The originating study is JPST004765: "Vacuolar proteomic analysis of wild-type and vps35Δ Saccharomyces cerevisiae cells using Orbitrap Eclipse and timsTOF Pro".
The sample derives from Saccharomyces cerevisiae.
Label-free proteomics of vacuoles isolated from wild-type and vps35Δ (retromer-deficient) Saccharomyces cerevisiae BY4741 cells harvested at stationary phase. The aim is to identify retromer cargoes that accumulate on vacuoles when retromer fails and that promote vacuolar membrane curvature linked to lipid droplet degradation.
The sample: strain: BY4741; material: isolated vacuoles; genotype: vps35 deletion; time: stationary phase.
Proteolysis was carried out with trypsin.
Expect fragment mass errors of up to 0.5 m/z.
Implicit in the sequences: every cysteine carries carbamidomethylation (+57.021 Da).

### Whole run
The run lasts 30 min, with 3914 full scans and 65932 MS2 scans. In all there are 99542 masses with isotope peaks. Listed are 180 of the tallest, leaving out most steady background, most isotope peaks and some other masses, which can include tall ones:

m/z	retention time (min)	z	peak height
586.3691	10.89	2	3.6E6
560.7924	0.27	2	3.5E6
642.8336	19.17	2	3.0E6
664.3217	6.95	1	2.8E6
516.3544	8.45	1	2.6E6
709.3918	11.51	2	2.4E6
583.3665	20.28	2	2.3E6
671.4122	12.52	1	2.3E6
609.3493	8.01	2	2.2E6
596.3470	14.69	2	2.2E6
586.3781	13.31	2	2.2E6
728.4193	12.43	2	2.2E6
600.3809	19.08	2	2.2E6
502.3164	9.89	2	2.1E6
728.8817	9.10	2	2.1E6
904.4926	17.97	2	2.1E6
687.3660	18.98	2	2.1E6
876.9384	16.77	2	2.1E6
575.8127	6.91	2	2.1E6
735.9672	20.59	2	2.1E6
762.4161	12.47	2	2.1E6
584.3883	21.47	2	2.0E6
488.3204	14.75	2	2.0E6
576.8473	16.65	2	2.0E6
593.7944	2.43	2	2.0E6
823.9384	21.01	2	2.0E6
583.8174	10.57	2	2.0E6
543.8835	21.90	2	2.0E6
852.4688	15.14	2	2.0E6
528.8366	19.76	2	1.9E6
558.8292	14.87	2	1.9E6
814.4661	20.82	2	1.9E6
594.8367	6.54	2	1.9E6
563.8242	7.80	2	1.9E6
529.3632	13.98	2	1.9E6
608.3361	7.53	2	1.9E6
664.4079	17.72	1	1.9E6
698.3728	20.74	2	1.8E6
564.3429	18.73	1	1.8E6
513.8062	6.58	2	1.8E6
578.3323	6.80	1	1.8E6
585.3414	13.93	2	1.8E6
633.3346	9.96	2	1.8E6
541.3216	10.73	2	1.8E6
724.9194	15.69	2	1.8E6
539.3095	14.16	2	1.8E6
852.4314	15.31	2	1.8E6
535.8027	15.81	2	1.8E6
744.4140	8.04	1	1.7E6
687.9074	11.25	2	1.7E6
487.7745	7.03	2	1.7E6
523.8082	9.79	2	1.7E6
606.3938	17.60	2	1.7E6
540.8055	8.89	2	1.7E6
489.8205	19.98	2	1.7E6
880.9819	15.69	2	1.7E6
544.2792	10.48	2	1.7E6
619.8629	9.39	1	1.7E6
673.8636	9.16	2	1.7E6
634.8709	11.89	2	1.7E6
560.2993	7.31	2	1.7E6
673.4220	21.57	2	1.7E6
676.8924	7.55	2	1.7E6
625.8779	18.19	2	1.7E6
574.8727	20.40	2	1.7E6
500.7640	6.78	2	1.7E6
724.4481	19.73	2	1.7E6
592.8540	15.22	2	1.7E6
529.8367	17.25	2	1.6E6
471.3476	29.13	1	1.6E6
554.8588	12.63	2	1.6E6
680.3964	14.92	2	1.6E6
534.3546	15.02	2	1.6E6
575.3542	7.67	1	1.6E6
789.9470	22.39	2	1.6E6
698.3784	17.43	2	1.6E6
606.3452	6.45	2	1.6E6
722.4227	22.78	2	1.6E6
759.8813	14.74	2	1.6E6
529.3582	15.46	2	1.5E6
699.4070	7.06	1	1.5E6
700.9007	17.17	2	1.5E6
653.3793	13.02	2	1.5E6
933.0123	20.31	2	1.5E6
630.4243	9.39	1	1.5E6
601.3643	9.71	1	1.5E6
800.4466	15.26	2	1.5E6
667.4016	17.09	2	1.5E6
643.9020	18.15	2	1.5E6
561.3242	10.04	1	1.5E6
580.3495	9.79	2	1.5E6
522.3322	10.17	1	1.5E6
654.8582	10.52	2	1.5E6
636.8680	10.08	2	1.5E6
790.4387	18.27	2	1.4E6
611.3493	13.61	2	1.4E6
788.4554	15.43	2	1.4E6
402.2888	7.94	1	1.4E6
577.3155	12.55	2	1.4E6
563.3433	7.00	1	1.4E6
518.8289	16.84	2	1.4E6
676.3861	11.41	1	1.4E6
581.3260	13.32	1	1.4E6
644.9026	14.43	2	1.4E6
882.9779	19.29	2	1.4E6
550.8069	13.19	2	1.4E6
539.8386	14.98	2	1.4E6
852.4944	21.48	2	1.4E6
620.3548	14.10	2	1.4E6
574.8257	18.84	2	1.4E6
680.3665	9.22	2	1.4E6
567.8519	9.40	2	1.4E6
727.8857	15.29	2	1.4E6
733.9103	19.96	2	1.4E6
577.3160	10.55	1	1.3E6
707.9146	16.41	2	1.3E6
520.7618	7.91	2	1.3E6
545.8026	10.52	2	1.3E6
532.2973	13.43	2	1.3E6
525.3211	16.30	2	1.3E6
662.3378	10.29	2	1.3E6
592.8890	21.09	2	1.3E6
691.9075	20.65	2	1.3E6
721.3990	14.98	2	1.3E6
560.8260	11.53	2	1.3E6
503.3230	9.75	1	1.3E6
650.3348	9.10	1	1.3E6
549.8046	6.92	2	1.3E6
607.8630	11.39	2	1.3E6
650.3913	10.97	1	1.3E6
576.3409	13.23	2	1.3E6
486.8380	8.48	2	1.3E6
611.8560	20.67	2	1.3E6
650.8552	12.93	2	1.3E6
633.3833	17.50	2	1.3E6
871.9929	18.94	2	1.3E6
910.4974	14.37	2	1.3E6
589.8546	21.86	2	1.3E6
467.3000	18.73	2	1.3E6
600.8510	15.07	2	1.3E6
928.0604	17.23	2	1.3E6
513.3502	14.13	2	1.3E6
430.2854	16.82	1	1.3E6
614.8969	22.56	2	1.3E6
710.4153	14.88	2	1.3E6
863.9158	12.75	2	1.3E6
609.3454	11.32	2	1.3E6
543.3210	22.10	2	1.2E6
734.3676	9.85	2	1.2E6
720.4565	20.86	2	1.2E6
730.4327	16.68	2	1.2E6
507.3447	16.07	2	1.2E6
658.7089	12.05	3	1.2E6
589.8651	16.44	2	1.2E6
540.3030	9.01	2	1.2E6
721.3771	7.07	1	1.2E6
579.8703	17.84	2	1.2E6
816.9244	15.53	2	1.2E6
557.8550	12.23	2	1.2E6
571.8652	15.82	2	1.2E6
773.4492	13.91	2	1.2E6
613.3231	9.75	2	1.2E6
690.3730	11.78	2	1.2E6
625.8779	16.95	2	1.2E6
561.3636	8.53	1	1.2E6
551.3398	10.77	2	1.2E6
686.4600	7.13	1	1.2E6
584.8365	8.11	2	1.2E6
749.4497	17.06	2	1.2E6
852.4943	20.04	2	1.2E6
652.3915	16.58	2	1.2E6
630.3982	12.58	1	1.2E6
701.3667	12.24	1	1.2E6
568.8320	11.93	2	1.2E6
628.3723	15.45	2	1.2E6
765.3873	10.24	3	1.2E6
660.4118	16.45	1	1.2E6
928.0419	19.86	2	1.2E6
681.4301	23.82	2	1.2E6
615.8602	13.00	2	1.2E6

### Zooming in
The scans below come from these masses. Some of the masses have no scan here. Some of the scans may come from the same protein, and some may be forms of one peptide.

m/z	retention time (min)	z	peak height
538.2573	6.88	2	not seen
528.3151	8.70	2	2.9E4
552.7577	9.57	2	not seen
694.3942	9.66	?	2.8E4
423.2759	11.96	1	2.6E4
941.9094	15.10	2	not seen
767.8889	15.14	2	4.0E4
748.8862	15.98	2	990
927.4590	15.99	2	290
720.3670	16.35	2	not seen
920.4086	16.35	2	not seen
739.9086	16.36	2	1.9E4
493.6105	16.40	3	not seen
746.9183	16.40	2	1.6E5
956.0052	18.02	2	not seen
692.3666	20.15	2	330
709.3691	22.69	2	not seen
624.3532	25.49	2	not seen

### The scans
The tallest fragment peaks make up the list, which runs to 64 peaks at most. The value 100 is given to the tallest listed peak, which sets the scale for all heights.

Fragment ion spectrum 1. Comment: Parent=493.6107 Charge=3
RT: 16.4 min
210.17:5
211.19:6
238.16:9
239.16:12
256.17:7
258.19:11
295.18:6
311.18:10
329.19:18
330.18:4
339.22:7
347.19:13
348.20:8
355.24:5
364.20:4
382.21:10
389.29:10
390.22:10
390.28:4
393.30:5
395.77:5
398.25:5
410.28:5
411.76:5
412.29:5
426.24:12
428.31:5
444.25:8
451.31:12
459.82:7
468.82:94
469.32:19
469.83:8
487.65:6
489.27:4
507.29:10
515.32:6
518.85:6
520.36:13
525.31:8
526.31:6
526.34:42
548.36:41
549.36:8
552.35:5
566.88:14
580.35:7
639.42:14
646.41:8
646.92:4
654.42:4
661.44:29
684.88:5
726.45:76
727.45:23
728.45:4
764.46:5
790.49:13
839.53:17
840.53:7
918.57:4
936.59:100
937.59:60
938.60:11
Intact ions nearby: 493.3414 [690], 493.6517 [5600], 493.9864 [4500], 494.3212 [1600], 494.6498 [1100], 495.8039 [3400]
Suggested sequence: STGTPVPLSLHIEK
Certainty: 99%
Close rivals: none
From: Phosphatidylinositol 4,5-bisphosphate 5-phosphatase INP54 (INP54, Q08227)
Ion assignments: {"936.59": "y8", "468.82": "y8^2+", "726.45": "y6", "937.59": "y8 13C", "526.34": "y4", "727.45": "y6 13C", "329.19": "b4-18", "839.53": "y7", "639.42": "y5", "566.88": "y10^2+", "347.19": "b4", "426.24": "b5-18", "258.19": "y2-18", "389.29": "y3", "525.31": "b6-18", "444.25": "b5", "515.32": "a6", "918.57": "y8-18"}

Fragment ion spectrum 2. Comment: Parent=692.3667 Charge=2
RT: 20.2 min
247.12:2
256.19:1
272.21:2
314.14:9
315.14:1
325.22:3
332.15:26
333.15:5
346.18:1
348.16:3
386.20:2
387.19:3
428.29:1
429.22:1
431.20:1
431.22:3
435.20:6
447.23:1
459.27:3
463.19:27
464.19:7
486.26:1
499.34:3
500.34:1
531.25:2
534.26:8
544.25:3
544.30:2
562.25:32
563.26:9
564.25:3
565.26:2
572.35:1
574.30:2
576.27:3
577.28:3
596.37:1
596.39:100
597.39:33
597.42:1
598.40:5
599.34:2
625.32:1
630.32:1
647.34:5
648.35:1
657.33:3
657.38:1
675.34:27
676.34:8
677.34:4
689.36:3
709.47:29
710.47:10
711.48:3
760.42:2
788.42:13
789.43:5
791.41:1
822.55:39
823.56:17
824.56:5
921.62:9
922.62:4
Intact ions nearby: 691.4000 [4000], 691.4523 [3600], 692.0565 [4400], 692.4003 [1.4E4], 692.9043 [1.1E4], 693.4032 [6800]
Suggested sequence: DTDMVLIPAGVPR
Certainty: 99%
Close rivals: none
From: Malate dehydrogenase, mitochondrial (MDH1, P17505)
Ion assignments: {"596.39": "y6", "822.55": "y8", "597.39": "y6 13C", "562.25": "b5", "709.47": "y7", "675.34": "b6", "463.19": "b4", "332.15": "b3", "823.56": "y8 13C", "788.42": "b7", "710.47": "y7 13C", "314.14": "b3-18", "563.26": "b5 13C", "921.62": "y9", "676.34": "b6 13C", "534.26": "a5", "464.19": "b4 13C", "435.20": "a4", "647.34": "a6", "789.43": "b7 13C", "922.62": "y9 13C", "657.33": "b6-18", "544.25": "b5-18", "499.34": "y5", "500.34": "y5 13C"}

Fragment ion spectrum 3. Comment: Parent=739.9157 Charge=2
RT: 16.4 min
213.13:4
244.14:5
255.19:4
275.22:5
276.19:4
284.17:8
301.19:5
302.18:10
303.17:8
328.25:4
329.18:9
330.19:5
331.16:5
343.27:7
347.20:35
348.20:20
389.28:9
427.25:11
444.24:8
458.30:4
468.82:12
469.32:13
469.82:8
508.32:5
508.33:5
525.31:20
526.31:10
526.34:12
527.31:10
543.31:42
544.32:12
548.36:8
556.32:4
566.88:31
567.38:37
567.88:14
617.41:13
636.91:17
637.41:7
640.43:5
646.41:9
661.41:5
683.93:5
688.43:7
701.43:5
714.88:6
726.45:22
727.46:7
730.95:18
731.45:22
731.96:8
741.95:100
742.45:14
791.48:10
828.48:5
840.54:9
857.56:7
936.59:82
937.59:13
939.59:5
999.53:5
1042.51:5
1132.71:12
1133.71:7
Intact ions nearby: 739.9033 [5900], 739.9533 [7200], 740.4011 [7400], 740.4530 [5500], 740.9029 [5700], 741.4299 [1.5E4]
Same neutral mass as scan 1, in a different charge state and at about the same time. The peaks in common include scan 1's b4, b5, y3, y4, y6, y8, y8^2+ and y10^2+.
Suggested sequence: STGTPVPLSLHIEK
Certainty: 99%
Close rivals: none
From: Phosphatidylinositol 4,5-bisphosphate 5-phosphatase INP54 (INP54, Q08227)
Ion assignments: {"936.59": "y8", "543.31": "b6", "347.20": "b4", "566.88": "y10^2+", "726.45": "y6", "525.31": "b6-18", "730.95": "precursor-18^2+", "636.91": "y12-18^2+", "617.41": "y11^2+", "937.59": "y8 13C", "526.34": "y4", "544.32": "b6 13C", "468.82": "y8^2+", "1132.71": "y10", "427.25": "b5-17", "329.18": "b4-18", "389.28": "y3", "840.54": "b9", "444.24": "b5", "1133.71": "y10 13C", "727.46": "y6 13C", "508.32": "y4-18", "640.43": "b7", "276.19": "y2"}

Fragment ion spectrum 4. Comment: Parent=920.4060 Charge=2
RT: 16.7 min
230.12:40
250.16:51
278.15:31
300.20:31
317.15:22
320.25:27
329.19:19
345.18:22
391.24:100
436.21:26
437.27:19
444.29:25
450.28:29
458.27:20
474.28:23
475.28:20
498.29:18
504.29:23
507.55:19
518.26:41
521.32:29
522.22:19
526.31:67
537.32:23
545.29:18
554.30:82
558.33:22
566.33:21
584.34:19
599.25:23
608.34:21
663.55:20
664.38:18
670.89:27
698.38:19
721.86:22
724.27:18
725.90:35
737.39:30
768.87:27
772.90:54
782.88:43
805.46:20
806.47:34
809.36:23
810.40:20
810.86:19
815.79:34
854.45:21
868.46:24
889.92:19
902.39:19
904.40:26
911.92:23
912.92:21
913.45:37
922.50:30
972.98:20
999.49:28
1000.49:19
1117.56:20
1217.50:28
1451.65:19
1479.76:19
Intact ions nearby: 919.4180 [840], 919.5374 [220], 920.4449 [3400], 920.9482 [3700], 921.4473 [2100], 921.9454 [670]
Suggested sequence: YLNYTGEEDFSAMATK
Certainty: 90%
Close rivals: none
From: ERAD-associated E3 ubiquitin-protein ligase ASI1 (ASI1, P54074)
Ion assignments: {"391.24": "b3", "554.30": "b4", "526.31": "a4", "737.39": "y7-18", "521.32": "y5", "450.28": "y4", "999.49": "y9", "537.32": "b4-17", "504.29": "y5-17", "608.34": "y6", "1000.49": "y9 13C"}

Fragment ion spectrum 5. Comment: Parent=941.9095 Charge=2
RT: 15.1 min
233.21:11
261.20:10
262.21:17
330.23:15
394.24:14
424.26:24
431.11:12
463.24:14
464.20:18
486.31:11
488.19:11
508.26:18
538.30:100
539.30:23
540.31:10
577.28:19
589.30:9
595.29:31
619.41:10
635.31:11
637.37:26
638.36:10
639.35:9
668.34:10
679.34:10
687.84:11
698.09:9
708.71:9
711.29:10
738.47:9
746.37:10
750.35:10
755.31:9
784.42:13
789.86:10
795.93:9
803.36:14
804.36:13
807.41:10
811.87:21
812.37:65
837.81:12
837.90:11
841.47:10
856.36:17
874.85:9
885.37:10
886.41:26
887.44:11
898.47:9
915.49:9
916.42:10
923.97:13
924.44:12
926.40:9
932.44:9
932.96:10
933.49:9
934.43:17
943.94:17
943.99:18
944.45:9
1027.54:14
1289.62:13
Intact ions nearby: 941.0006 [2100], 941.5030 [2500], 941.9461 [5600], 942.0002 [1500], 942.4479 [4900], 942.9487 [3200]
Suggested sequence: IFCSSCTENFVNYNK
Certainty: 99%
Close rivals: none
From: E3 ubiquitin-protein ligase PIB1 (PIB1, Q06651)
Ion assignments: {"538.30": "y4", "595.29": "b5", "637.37": "y5", "424.26": "y3", "539.30": "y4 13C", "811.87": "y13^2+", "577.28": "b5-18", "508.26": "b4", "856.36": "b7", "1027.54": "y8", "784.42": "y6", "233.21": "a2", "261.20": "y2 or b2", "619.41": "y5-18", "885.37": "y14^2+", "932.96": "precursor-18^2+", "638.36": "y5 13C", "898.47": "y7", "755.31": "b6"}

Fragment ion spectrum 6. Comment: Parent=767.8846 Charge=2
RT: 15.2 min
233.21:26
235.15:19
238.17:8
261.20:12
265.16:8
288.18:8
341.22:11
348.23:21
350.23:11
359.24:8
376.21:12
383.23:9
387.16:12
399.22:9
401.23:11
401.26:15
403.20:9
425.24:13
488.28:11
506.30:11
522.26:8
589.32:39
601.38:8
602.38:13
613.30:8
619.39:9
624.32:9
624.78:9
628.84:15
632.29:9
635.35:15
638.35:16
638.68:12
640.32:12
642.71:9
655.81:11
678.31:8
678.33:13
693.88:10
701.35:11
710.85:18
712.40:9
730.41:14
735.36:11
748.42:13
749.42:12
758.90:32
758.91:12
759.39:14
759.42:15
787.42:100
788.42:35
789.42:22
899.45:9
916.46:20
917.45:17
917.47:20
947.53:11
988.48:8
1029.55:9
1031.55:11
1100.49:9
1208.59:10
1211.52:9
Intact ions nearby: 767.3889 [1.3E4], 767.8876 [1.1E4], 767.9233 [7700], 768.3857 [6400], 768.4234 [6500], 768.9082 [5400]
Suggested sequence: IFSASLEPTPEESK
Certainty: 99%
Close rivals: none
From: Regulator of the glycerol channel 1 (RGC1, Q06108)
Ion assignments: {"787.42": "y7", "589.32": "y5", "788.42": "y7 13C", "758.90": "precursor-18^2+", "233.21": "a2", "348.23": "b3", "916.46": "y8", "401.26": "b4-18", "730.41": "b7-18", "748.42": "b7", "261.20": "b2", "506.30": "b5", "488.28": "b5-18", "1029.55": "y9", "619.39": "b6", "899.45": "y8-17", "601.38": "b6-18"}

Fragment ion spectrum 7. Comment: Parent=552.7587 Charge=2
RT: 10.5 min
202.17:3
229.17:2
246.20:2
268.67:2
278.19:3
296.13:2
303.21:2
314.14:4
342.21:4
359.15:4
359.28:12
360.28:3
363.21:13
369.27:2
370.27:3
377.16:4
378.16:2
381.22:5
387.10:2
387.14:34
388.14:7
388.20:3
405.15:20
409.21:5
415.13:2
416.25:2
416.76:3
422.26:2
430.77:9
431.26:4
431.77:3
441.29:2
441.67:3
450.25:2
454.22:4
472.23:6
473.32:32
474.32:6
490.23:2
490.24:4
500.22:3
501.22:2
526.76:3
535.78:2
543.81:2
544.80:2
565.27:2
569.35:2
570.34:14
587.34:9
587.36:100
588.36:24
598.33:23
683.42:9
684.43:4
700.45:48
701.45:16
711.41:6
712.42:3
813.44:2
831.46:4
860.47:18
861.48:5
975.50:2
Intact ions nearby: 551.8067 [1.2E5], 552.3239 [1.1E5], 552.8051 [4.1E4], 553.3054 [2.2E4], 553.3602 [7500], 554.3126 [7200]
Suggested sequence: EDCINNLAR
Certainty: 99%
Close rivals: none
From: E3 ubiquitin-protein ligase PIB1 (PIB1, Q06651)
Ion assignments: {"587.36": "y5", "700.45": "y6", "387.14": "b3-18", "473.32": "y4", "588.36": "y5 13C", "405.15": "b3", "860.47": "y7", "701.45": "y6 13C", "570.34": "y5-17", "359.28": "y3", "683.42": "y6-17", "430.77": "y7^2+", "474.32": "y4 13C", "861.48": "y7 13C", "684.43": "y6-17 13C", "377.16": "a3", "490.24": "a4", "342.21": "y3-17", "500.22": "b4-18", "360.28": "y3 13C", "975.50": "y8", "229.17": "y2-17", "246.20": "y2", "569.35": "y5-18"}

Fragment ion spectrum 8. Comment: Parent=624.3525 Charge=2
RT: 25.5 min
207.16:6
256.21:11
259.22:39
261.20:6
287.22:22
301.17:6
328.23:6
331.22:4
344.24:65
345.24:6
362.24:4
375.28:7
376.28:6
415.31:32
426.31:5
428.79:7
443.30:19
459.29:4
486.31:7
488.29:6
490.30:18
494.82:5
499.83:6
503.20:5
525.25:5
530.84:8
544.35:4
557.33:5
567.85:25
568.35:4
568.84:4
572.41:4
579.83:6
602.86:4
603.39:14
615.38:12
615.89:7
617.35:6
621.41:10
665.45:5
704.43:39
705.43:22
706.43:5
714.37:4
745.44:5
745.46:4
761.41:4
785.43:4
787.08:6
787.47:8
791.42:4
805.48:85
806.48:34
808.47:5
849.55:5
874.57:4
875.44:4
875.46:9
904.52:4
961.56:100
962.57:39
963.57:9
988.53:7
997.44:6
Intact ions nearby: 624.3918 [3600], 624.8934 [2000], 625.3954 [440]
Suggested sequence: [Delta:H(2)C(2)]-LFGVTTLDSIR
Certainty: 55%
Close rivals: none
From: Malate dehydrogenase, mitochondrial (MDH1, P17505), if the peptide is right
Ion assignments: {"961.56": "y9", "805.48": "y7", "344.24": "b3", "704.43": "y6", "259.22": "a2", "962.57": "y9 13C", "806.48": "y7 13C", "415.31": "a4", "287.22": "b2", "705.43": "y6 13C", "443.30": "b4", "490.30": "y4", "603.39": "y5", "615.38": "precursor-18^2+", "787.47": "y7-18", "375.28": "y3", "544.35": "b5", "904.52": "y8"}

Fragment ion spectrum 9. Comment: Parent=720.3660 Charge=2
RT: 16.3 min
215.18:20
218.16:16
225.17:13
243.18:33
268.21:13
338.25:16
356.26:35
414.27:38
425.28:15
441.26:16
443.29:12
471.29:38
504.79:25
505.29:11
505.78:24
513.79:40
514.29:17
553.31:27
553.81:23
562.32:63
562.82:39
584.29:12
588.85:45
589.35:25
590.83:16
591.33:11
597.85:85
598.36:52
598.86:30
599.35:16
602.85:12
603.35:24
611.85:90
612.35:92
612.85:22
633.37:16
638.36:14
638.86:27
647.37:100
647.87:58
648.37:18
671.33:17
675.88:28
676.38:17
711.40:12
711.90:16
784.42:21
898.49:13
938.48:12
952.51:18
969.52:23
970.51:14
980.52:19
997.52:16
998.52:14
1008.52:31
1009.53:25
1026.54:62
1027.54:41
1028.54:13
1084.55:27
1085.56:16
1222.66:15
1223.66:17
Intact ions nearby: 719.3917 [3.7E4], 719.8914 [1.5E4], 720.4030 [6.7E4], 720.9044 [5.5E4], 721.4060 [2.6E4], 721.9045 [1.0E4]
Suggested sequence: EILSGFHNAGPVAGA
Certainty: 99%
Close rivals: none
From: Large ribosomal subunit protein P1B (RPP1B, P10622)
Ion assignments: {"647.37": "b6", "611.85": "b12^2+", "562.32": "b11^2+", "1026.54": "b10", "1027.54": "b10 13C", "513.79": "b10^2+", "414.27": "y5", "471.29": "y6", "356.26": "b3", "243.18": "b2", "1008.52": "b10-18", "675.88": "b14^2+", "1084.55": "y12", "969.52": "b9", "784.42": "b7", "215.18": "a2", "980.52": "y11-17", "952.51": "b9-17", "997.52": "y11", "1085.56": "y12 13C", "338.25": "b3-18", "218.16": "y3", "1222.66": "b12", "425.28": "b4-18", "970.51": "b9 13C", "225.17": "b2-18", "898.49": "b8", "443.29": "b4", "711.40": "precursor-18^2+"}

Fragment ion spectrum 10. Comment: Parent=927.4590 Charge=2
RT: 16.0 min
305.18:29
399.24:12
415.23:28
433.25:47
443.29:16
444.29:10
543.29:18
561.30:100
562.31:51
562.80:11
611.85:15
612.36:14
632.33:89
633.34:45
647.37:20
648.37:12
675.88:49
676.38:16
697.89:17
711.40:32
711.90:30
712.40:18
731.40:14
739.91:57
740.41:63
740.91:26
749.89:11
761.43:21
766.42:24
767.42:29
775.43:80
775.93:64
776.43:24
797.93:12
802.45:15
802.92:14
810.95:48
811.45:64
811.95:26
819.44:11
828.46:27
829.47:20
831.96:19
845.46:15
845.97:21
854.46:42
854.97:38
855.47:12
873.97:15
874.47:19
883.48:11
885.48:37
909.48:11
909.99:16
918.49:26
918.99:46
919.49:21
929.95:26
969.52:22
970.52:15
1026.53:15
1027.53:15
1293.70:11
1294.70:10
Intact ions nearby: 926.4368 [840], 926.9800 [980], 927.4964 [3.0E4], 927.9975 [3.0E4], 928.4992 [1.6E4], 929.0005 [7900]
Against scan 9, this peptide measures about 414.19 Da heavier. The peaks in common include scan 9's b4, b6, b9, b10, b12^2+ and b14^2+. Moved by the same mass: scan 9's y3 to 632.33 (y9 here), y5 to 828.46 (y11 here), y6 to 885.48 (y12 here).
Suggested sequence: EILSGFHNAGPVAGAGAASGA
Certainty: 99%
Close rivals: none
From: Large ribosomal subunit protein P1B (RPP1B, P10622)
Ion assignments: {"561.30": "y8", "632.33": "y9", "775.43": "b17^2+", "739.91": "b16^2+", "675.88": "b14^2+", "810.95": "b18^2+", "433.25": "y6", "633.34": "y9 13C", "885.48": "y12", "711.40": "b15^2+", "305.18": "y4", "415.23": "y6-18 or a4", "828.46": "y11", "918.49": "precursor-18^2+", "766.42": "b7-18", "969.52": "b9", "647.37": "b6", "543.29": "y8-18", "443.29": "b4", "1026.53": "b10", "611.85": "b12^2+", "970.52": "b9 13C", "731.40": "y10", "749.89": "y18^2+", "1293.70": "b13", "1294.70": "b13 13C"}

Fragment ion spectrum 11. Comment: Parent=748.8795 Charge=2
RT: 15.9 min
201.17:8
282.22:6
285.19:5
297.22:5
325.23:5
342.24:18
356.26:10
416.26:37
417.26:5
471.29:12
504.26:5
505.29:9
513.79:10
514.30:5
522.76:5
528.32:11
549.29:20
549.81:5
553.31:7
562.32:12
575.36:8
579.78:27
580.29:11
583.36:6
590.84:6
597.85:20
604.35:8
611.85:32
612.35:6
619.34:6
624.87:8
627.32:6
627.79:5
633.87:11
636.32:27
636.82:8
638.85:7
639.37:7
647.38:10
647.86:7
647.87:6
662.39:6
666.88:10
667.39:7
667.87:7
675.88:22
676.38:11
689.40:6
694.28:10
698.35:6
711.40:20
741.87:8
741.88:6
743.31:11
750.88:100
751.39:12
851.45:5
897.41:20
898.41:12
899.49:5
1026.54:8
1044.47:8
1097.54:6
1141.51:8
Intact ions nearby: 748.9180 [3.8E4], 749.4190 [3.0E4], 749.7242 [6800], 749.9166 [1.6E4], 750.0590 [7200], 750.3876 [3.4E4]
Relative to scan 9, the neutral mass is about 57.03 Da heavier. Shared peaks include scan 9's b3, b6, b10, b10^2+ and b12^2+. Shifted by that mass: scan 9's y5 to 471.29 (y6 here), y6 to 528.32 (y7 here), y12 to 1141.51 (y13 here).
Suggested sequence: EILSGFHNAGPVAGAG
Certainty: 99%
Close rivals: none
From: Large ribosomal subunit protein P1B (RPP1B, P10622)
Ion assignments: {"611.85": "b12^2+", "711.40": "b15^2+", "471.29": "y6", "562.32": "b11^2+ or y13-18^2+", "528.32": "y7", "647.38": "b6", "356.26": "b3", "513.79": "b10^2+", "1026.54": "b10", "1141.51": "y13", "619.34": "a6"}

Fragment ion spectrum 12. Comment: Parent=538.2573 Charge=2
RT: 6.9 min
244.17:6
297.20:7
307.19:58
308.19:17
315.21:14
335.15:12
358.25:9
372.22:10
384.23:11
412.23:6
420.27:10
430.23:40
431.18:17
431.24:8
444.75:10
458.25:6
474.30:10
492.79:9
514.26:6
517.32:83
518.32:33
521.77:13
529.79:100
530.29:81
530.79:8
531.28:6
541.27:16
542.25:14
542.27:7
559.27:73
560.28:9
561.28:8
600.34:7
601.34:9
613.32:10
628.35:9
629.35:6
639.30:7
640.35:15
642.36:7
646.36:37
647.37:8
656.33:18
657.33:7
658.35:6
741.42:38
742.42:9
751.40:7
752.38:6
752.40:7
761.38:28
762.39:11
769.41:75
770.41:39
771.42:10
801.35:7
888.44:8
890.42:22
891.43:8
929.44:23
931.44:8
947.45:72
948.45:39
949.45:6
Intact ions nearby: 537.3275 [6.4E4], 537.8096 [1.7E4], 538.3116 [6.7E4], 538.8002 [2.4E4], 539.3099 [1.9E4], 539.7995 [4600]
Suggested sequence: KGEDEPLCK
Certainty: 99%
Close rivals: none
From: Phosphatidylinositol 4,5-bisphosphate 5-phosphatase INP54 (INP54, Q08227)
Ion assignments: {"517.32": "y4", "769.41": "b7", "559.27": "b5", "947.45": "y8", "307.19": "y2", "430.23": "b4", "770.41": "b7 13C", "948.45": "y8 13C", "646.36": "y5", "518.32": "y4 13C", "761.38": "y6", "929.44": "b8", "890.42": "y7", "656.33": "b6", "541.27": "b5-18", "315.21": "b3", "762.39": "y6 13C", "420.27": "y3", "474.30": "y8^2+", "628.35": "y5-18 or a6", "560.28": "b5 13C", "891.43": "y7 13C", "647.37": "y5 13C", "639.30": "b6-17", "752.40": "b7-17", "297.20": "b3-18", "657.33": "b6 13C", "751.40": "b7-18", "412.23": "b4-18"}

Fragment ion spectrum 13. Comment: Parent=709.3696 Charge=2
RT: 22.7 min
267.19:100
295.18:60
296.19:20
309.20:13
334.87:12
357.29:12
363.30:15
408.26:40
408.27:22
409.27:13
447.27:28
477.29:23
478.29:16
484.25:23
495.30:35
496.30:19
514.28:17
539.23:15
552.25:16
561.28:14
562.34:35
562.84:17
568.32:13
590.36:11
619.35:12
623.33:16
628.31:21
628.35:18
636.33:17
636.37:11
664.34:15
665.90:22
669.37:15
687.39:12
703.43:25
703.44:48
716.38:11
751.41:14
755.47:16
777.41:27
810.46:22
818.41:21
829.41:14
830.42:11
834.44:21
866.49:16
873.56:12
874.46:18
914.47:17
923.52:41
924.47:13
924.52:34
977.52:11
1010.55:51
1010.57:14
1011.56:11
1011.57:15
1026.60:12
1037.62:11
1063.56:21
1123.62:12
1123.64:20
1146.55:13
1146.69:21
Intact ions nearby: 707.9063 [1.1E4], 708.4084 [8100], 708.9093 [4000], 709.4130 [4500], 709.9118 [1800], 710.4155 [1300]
Suggested sequence: FFISGYLNELSK
Certainty: 99%
Close rivals: none
From: ERAD-associated E3 ubiquitin-protein ligase ASI1 (ASI1, P54074)
Ion assignments: {"267.19": "a2", "295.18": "b2", "1010.55": "y9", "703.44": "y6", "923.52": "y8", "408.26": "b3", "495.30": "b4", "562.34": "y10^2+", "477.29": "b4-18", "810.46": "b7-18", "1123.64": "y10", "866.49": "y7", "552.25": "b5", "687.39": "a6", "590.36": "y5"}

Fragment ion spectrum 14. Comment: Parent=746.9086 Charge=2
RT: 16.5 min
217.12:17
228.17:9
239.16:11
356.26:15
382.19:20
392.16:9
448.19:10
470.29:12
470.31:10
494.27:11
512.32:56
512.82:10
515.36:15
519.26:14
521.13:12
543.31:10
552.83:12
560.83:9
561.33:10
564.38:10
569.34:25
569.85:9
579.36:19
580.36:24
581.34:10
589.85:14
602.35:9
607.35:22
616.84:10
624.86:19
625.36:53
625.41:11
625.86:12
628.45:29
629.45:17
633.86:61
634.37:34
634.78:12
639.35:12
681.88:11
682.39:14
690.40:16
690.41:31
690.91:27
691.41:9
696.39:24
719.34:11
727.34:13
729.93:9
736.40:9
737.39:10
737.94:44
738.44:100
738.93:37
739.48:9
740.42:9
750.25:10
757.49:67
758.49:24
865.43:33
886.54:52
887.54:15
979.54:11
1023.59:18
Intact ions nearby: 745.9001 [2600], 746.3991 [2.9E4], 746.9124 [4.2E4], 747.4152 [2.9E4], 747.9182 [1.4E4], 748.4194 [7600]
Suggested sequence: LLENHEELNLLR
Certainty: 99%
Close rivals: none
From: Phosphatidylinositol 4,5-bisphosphate 5-phosphatase INP54 (INP54, Q08227)
Ion assignments: {"757.49": "y6", "633.86": "y10^2+", "512.32": "y8^2+", "886.54": "y7", "737.94": "precursor-18^2+", "865.43": "b7", "690.41": "y11^2+", "628.45": "y5", "569.34": "y9^2+", "758.49": "y6 13C", "607.35": "b5", "579.36": "a5", "1023.59": "y8", "515.36": "y4", "356.26": "b3", "887.54": "y7 13C", "470.29": "b4", "719.34": "b6-17", "740.42": "y6-17", "736.40": "b6"}

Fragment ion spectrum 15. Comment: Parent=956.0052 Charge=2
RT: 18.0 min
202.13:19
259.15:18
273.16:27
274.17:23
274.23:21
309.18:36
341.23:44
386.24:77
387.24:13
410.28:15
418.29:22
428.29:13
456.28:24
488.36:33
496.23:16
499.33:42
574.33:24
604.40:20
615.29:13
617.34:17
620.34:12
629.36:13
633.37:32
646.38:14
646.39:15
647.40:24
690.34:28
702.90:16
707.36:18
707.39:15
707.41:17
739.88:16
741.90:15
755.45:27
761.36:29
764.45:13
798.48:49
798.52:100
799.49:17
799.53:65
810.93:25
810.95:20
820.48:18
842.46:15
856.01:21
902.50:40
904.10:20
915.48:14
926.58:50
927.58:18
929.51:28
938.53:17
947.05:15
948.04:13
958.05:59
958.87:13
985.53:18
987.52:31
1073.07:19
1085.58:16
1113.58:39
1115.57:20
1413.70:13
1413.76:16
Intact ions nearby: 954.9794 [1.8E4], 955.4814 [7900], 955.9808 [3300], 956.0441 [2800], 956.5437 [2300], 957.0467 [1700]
Suggested sequence: SNALLFSDHQPVNLTVR
Certainty: 99%
Close rivals: none
From: Phosphatidylinositol 4,5-bisphosphate 5-phosphatase INP54 (INP54, Q08227)
Ion assignments: {"798.52": "y7", "386.24": "b4", "926.58": "y8", "499.33": "b5", "1113.58": "b10", "488.36": "y4", "633.37": "y11^2+", "273.16": "b3", "274.23": "y2", "202.13": "b2", "927.58": "y8 13C", "985.53": "b9", "799.49": "y7 13C", "1085.58": "a10", "646.39": "b6", "947.05": "precursor-18^2+", "629.36": "b6-17", "387.24": "b4 13C"}

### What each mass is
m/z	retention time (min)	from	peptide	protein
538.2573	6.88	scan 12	KGEDEPLCK	INP54
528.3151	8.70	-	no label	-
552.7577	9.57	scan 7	EDCINNLAR	PIB1
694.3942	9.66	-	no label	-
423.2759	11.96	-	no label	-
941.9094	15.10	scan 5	IFCSSCTENFVNYNK	PIB1
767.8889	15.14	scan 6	IFSASLEPTPEESK	RGC1
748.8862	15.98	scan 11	EILSGFHNAGPVAGAG	RPP1B
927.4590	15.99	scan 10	EILSGFHNAGPVAGAGAASGA	RPP1B
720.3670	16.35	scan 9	EILSGFHNAGPVAGA	RPP1B
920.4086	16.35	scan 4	YLNYTGEEDFSAMATK	ASI1
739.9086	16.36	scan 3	STGTPVPLSLHIEK	INP54
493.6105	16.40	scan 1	STGTPVPLSLHIEK	INP54
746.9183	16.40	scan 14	LLENHEELNLLR	INP54
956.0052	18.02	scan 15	SNALLFSDHQPVNLTVR	INP54
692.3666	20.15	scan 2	DTDMVLIPAGVPR	MDH1
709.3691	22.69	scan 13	FFISGYLNELSK	ASI1
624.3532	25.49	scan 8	[Delta:H(2)C(2)]-LFGVTTLDSIR (uncertain)	MDH1, if the peptide is right

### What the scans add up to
- Scans 1, 3, 12, 14 and 15: 4 peptides of Phosphatidylinositol 4,5-bisphosphate 5-phosphatase INP54 (INP54, Q08227). These scans cover residues 228-248, 305-321 and 325-338 of its 384 residues.
- Scans 4 and 13: 2 peptides of ERAD-associated E3 ubiquitin-protein ligase ASI1 (ASI1, P54074). These scans cover residues 321-336 and 369-380 of its 624 residues.
- Scans 5 and 7: 2 peptides of E3 ubiquitin-protein ligase PIB1 (PIB1, Q06651). These scans cover residues 5-13 and 45-59 of its 286 residues.
- Scans 9, 10 and 11: 3 peptides of Large ribosomal subunit protein P1B (RPP1B, P10622). These scans cover residues 55-75 of its 106 residues.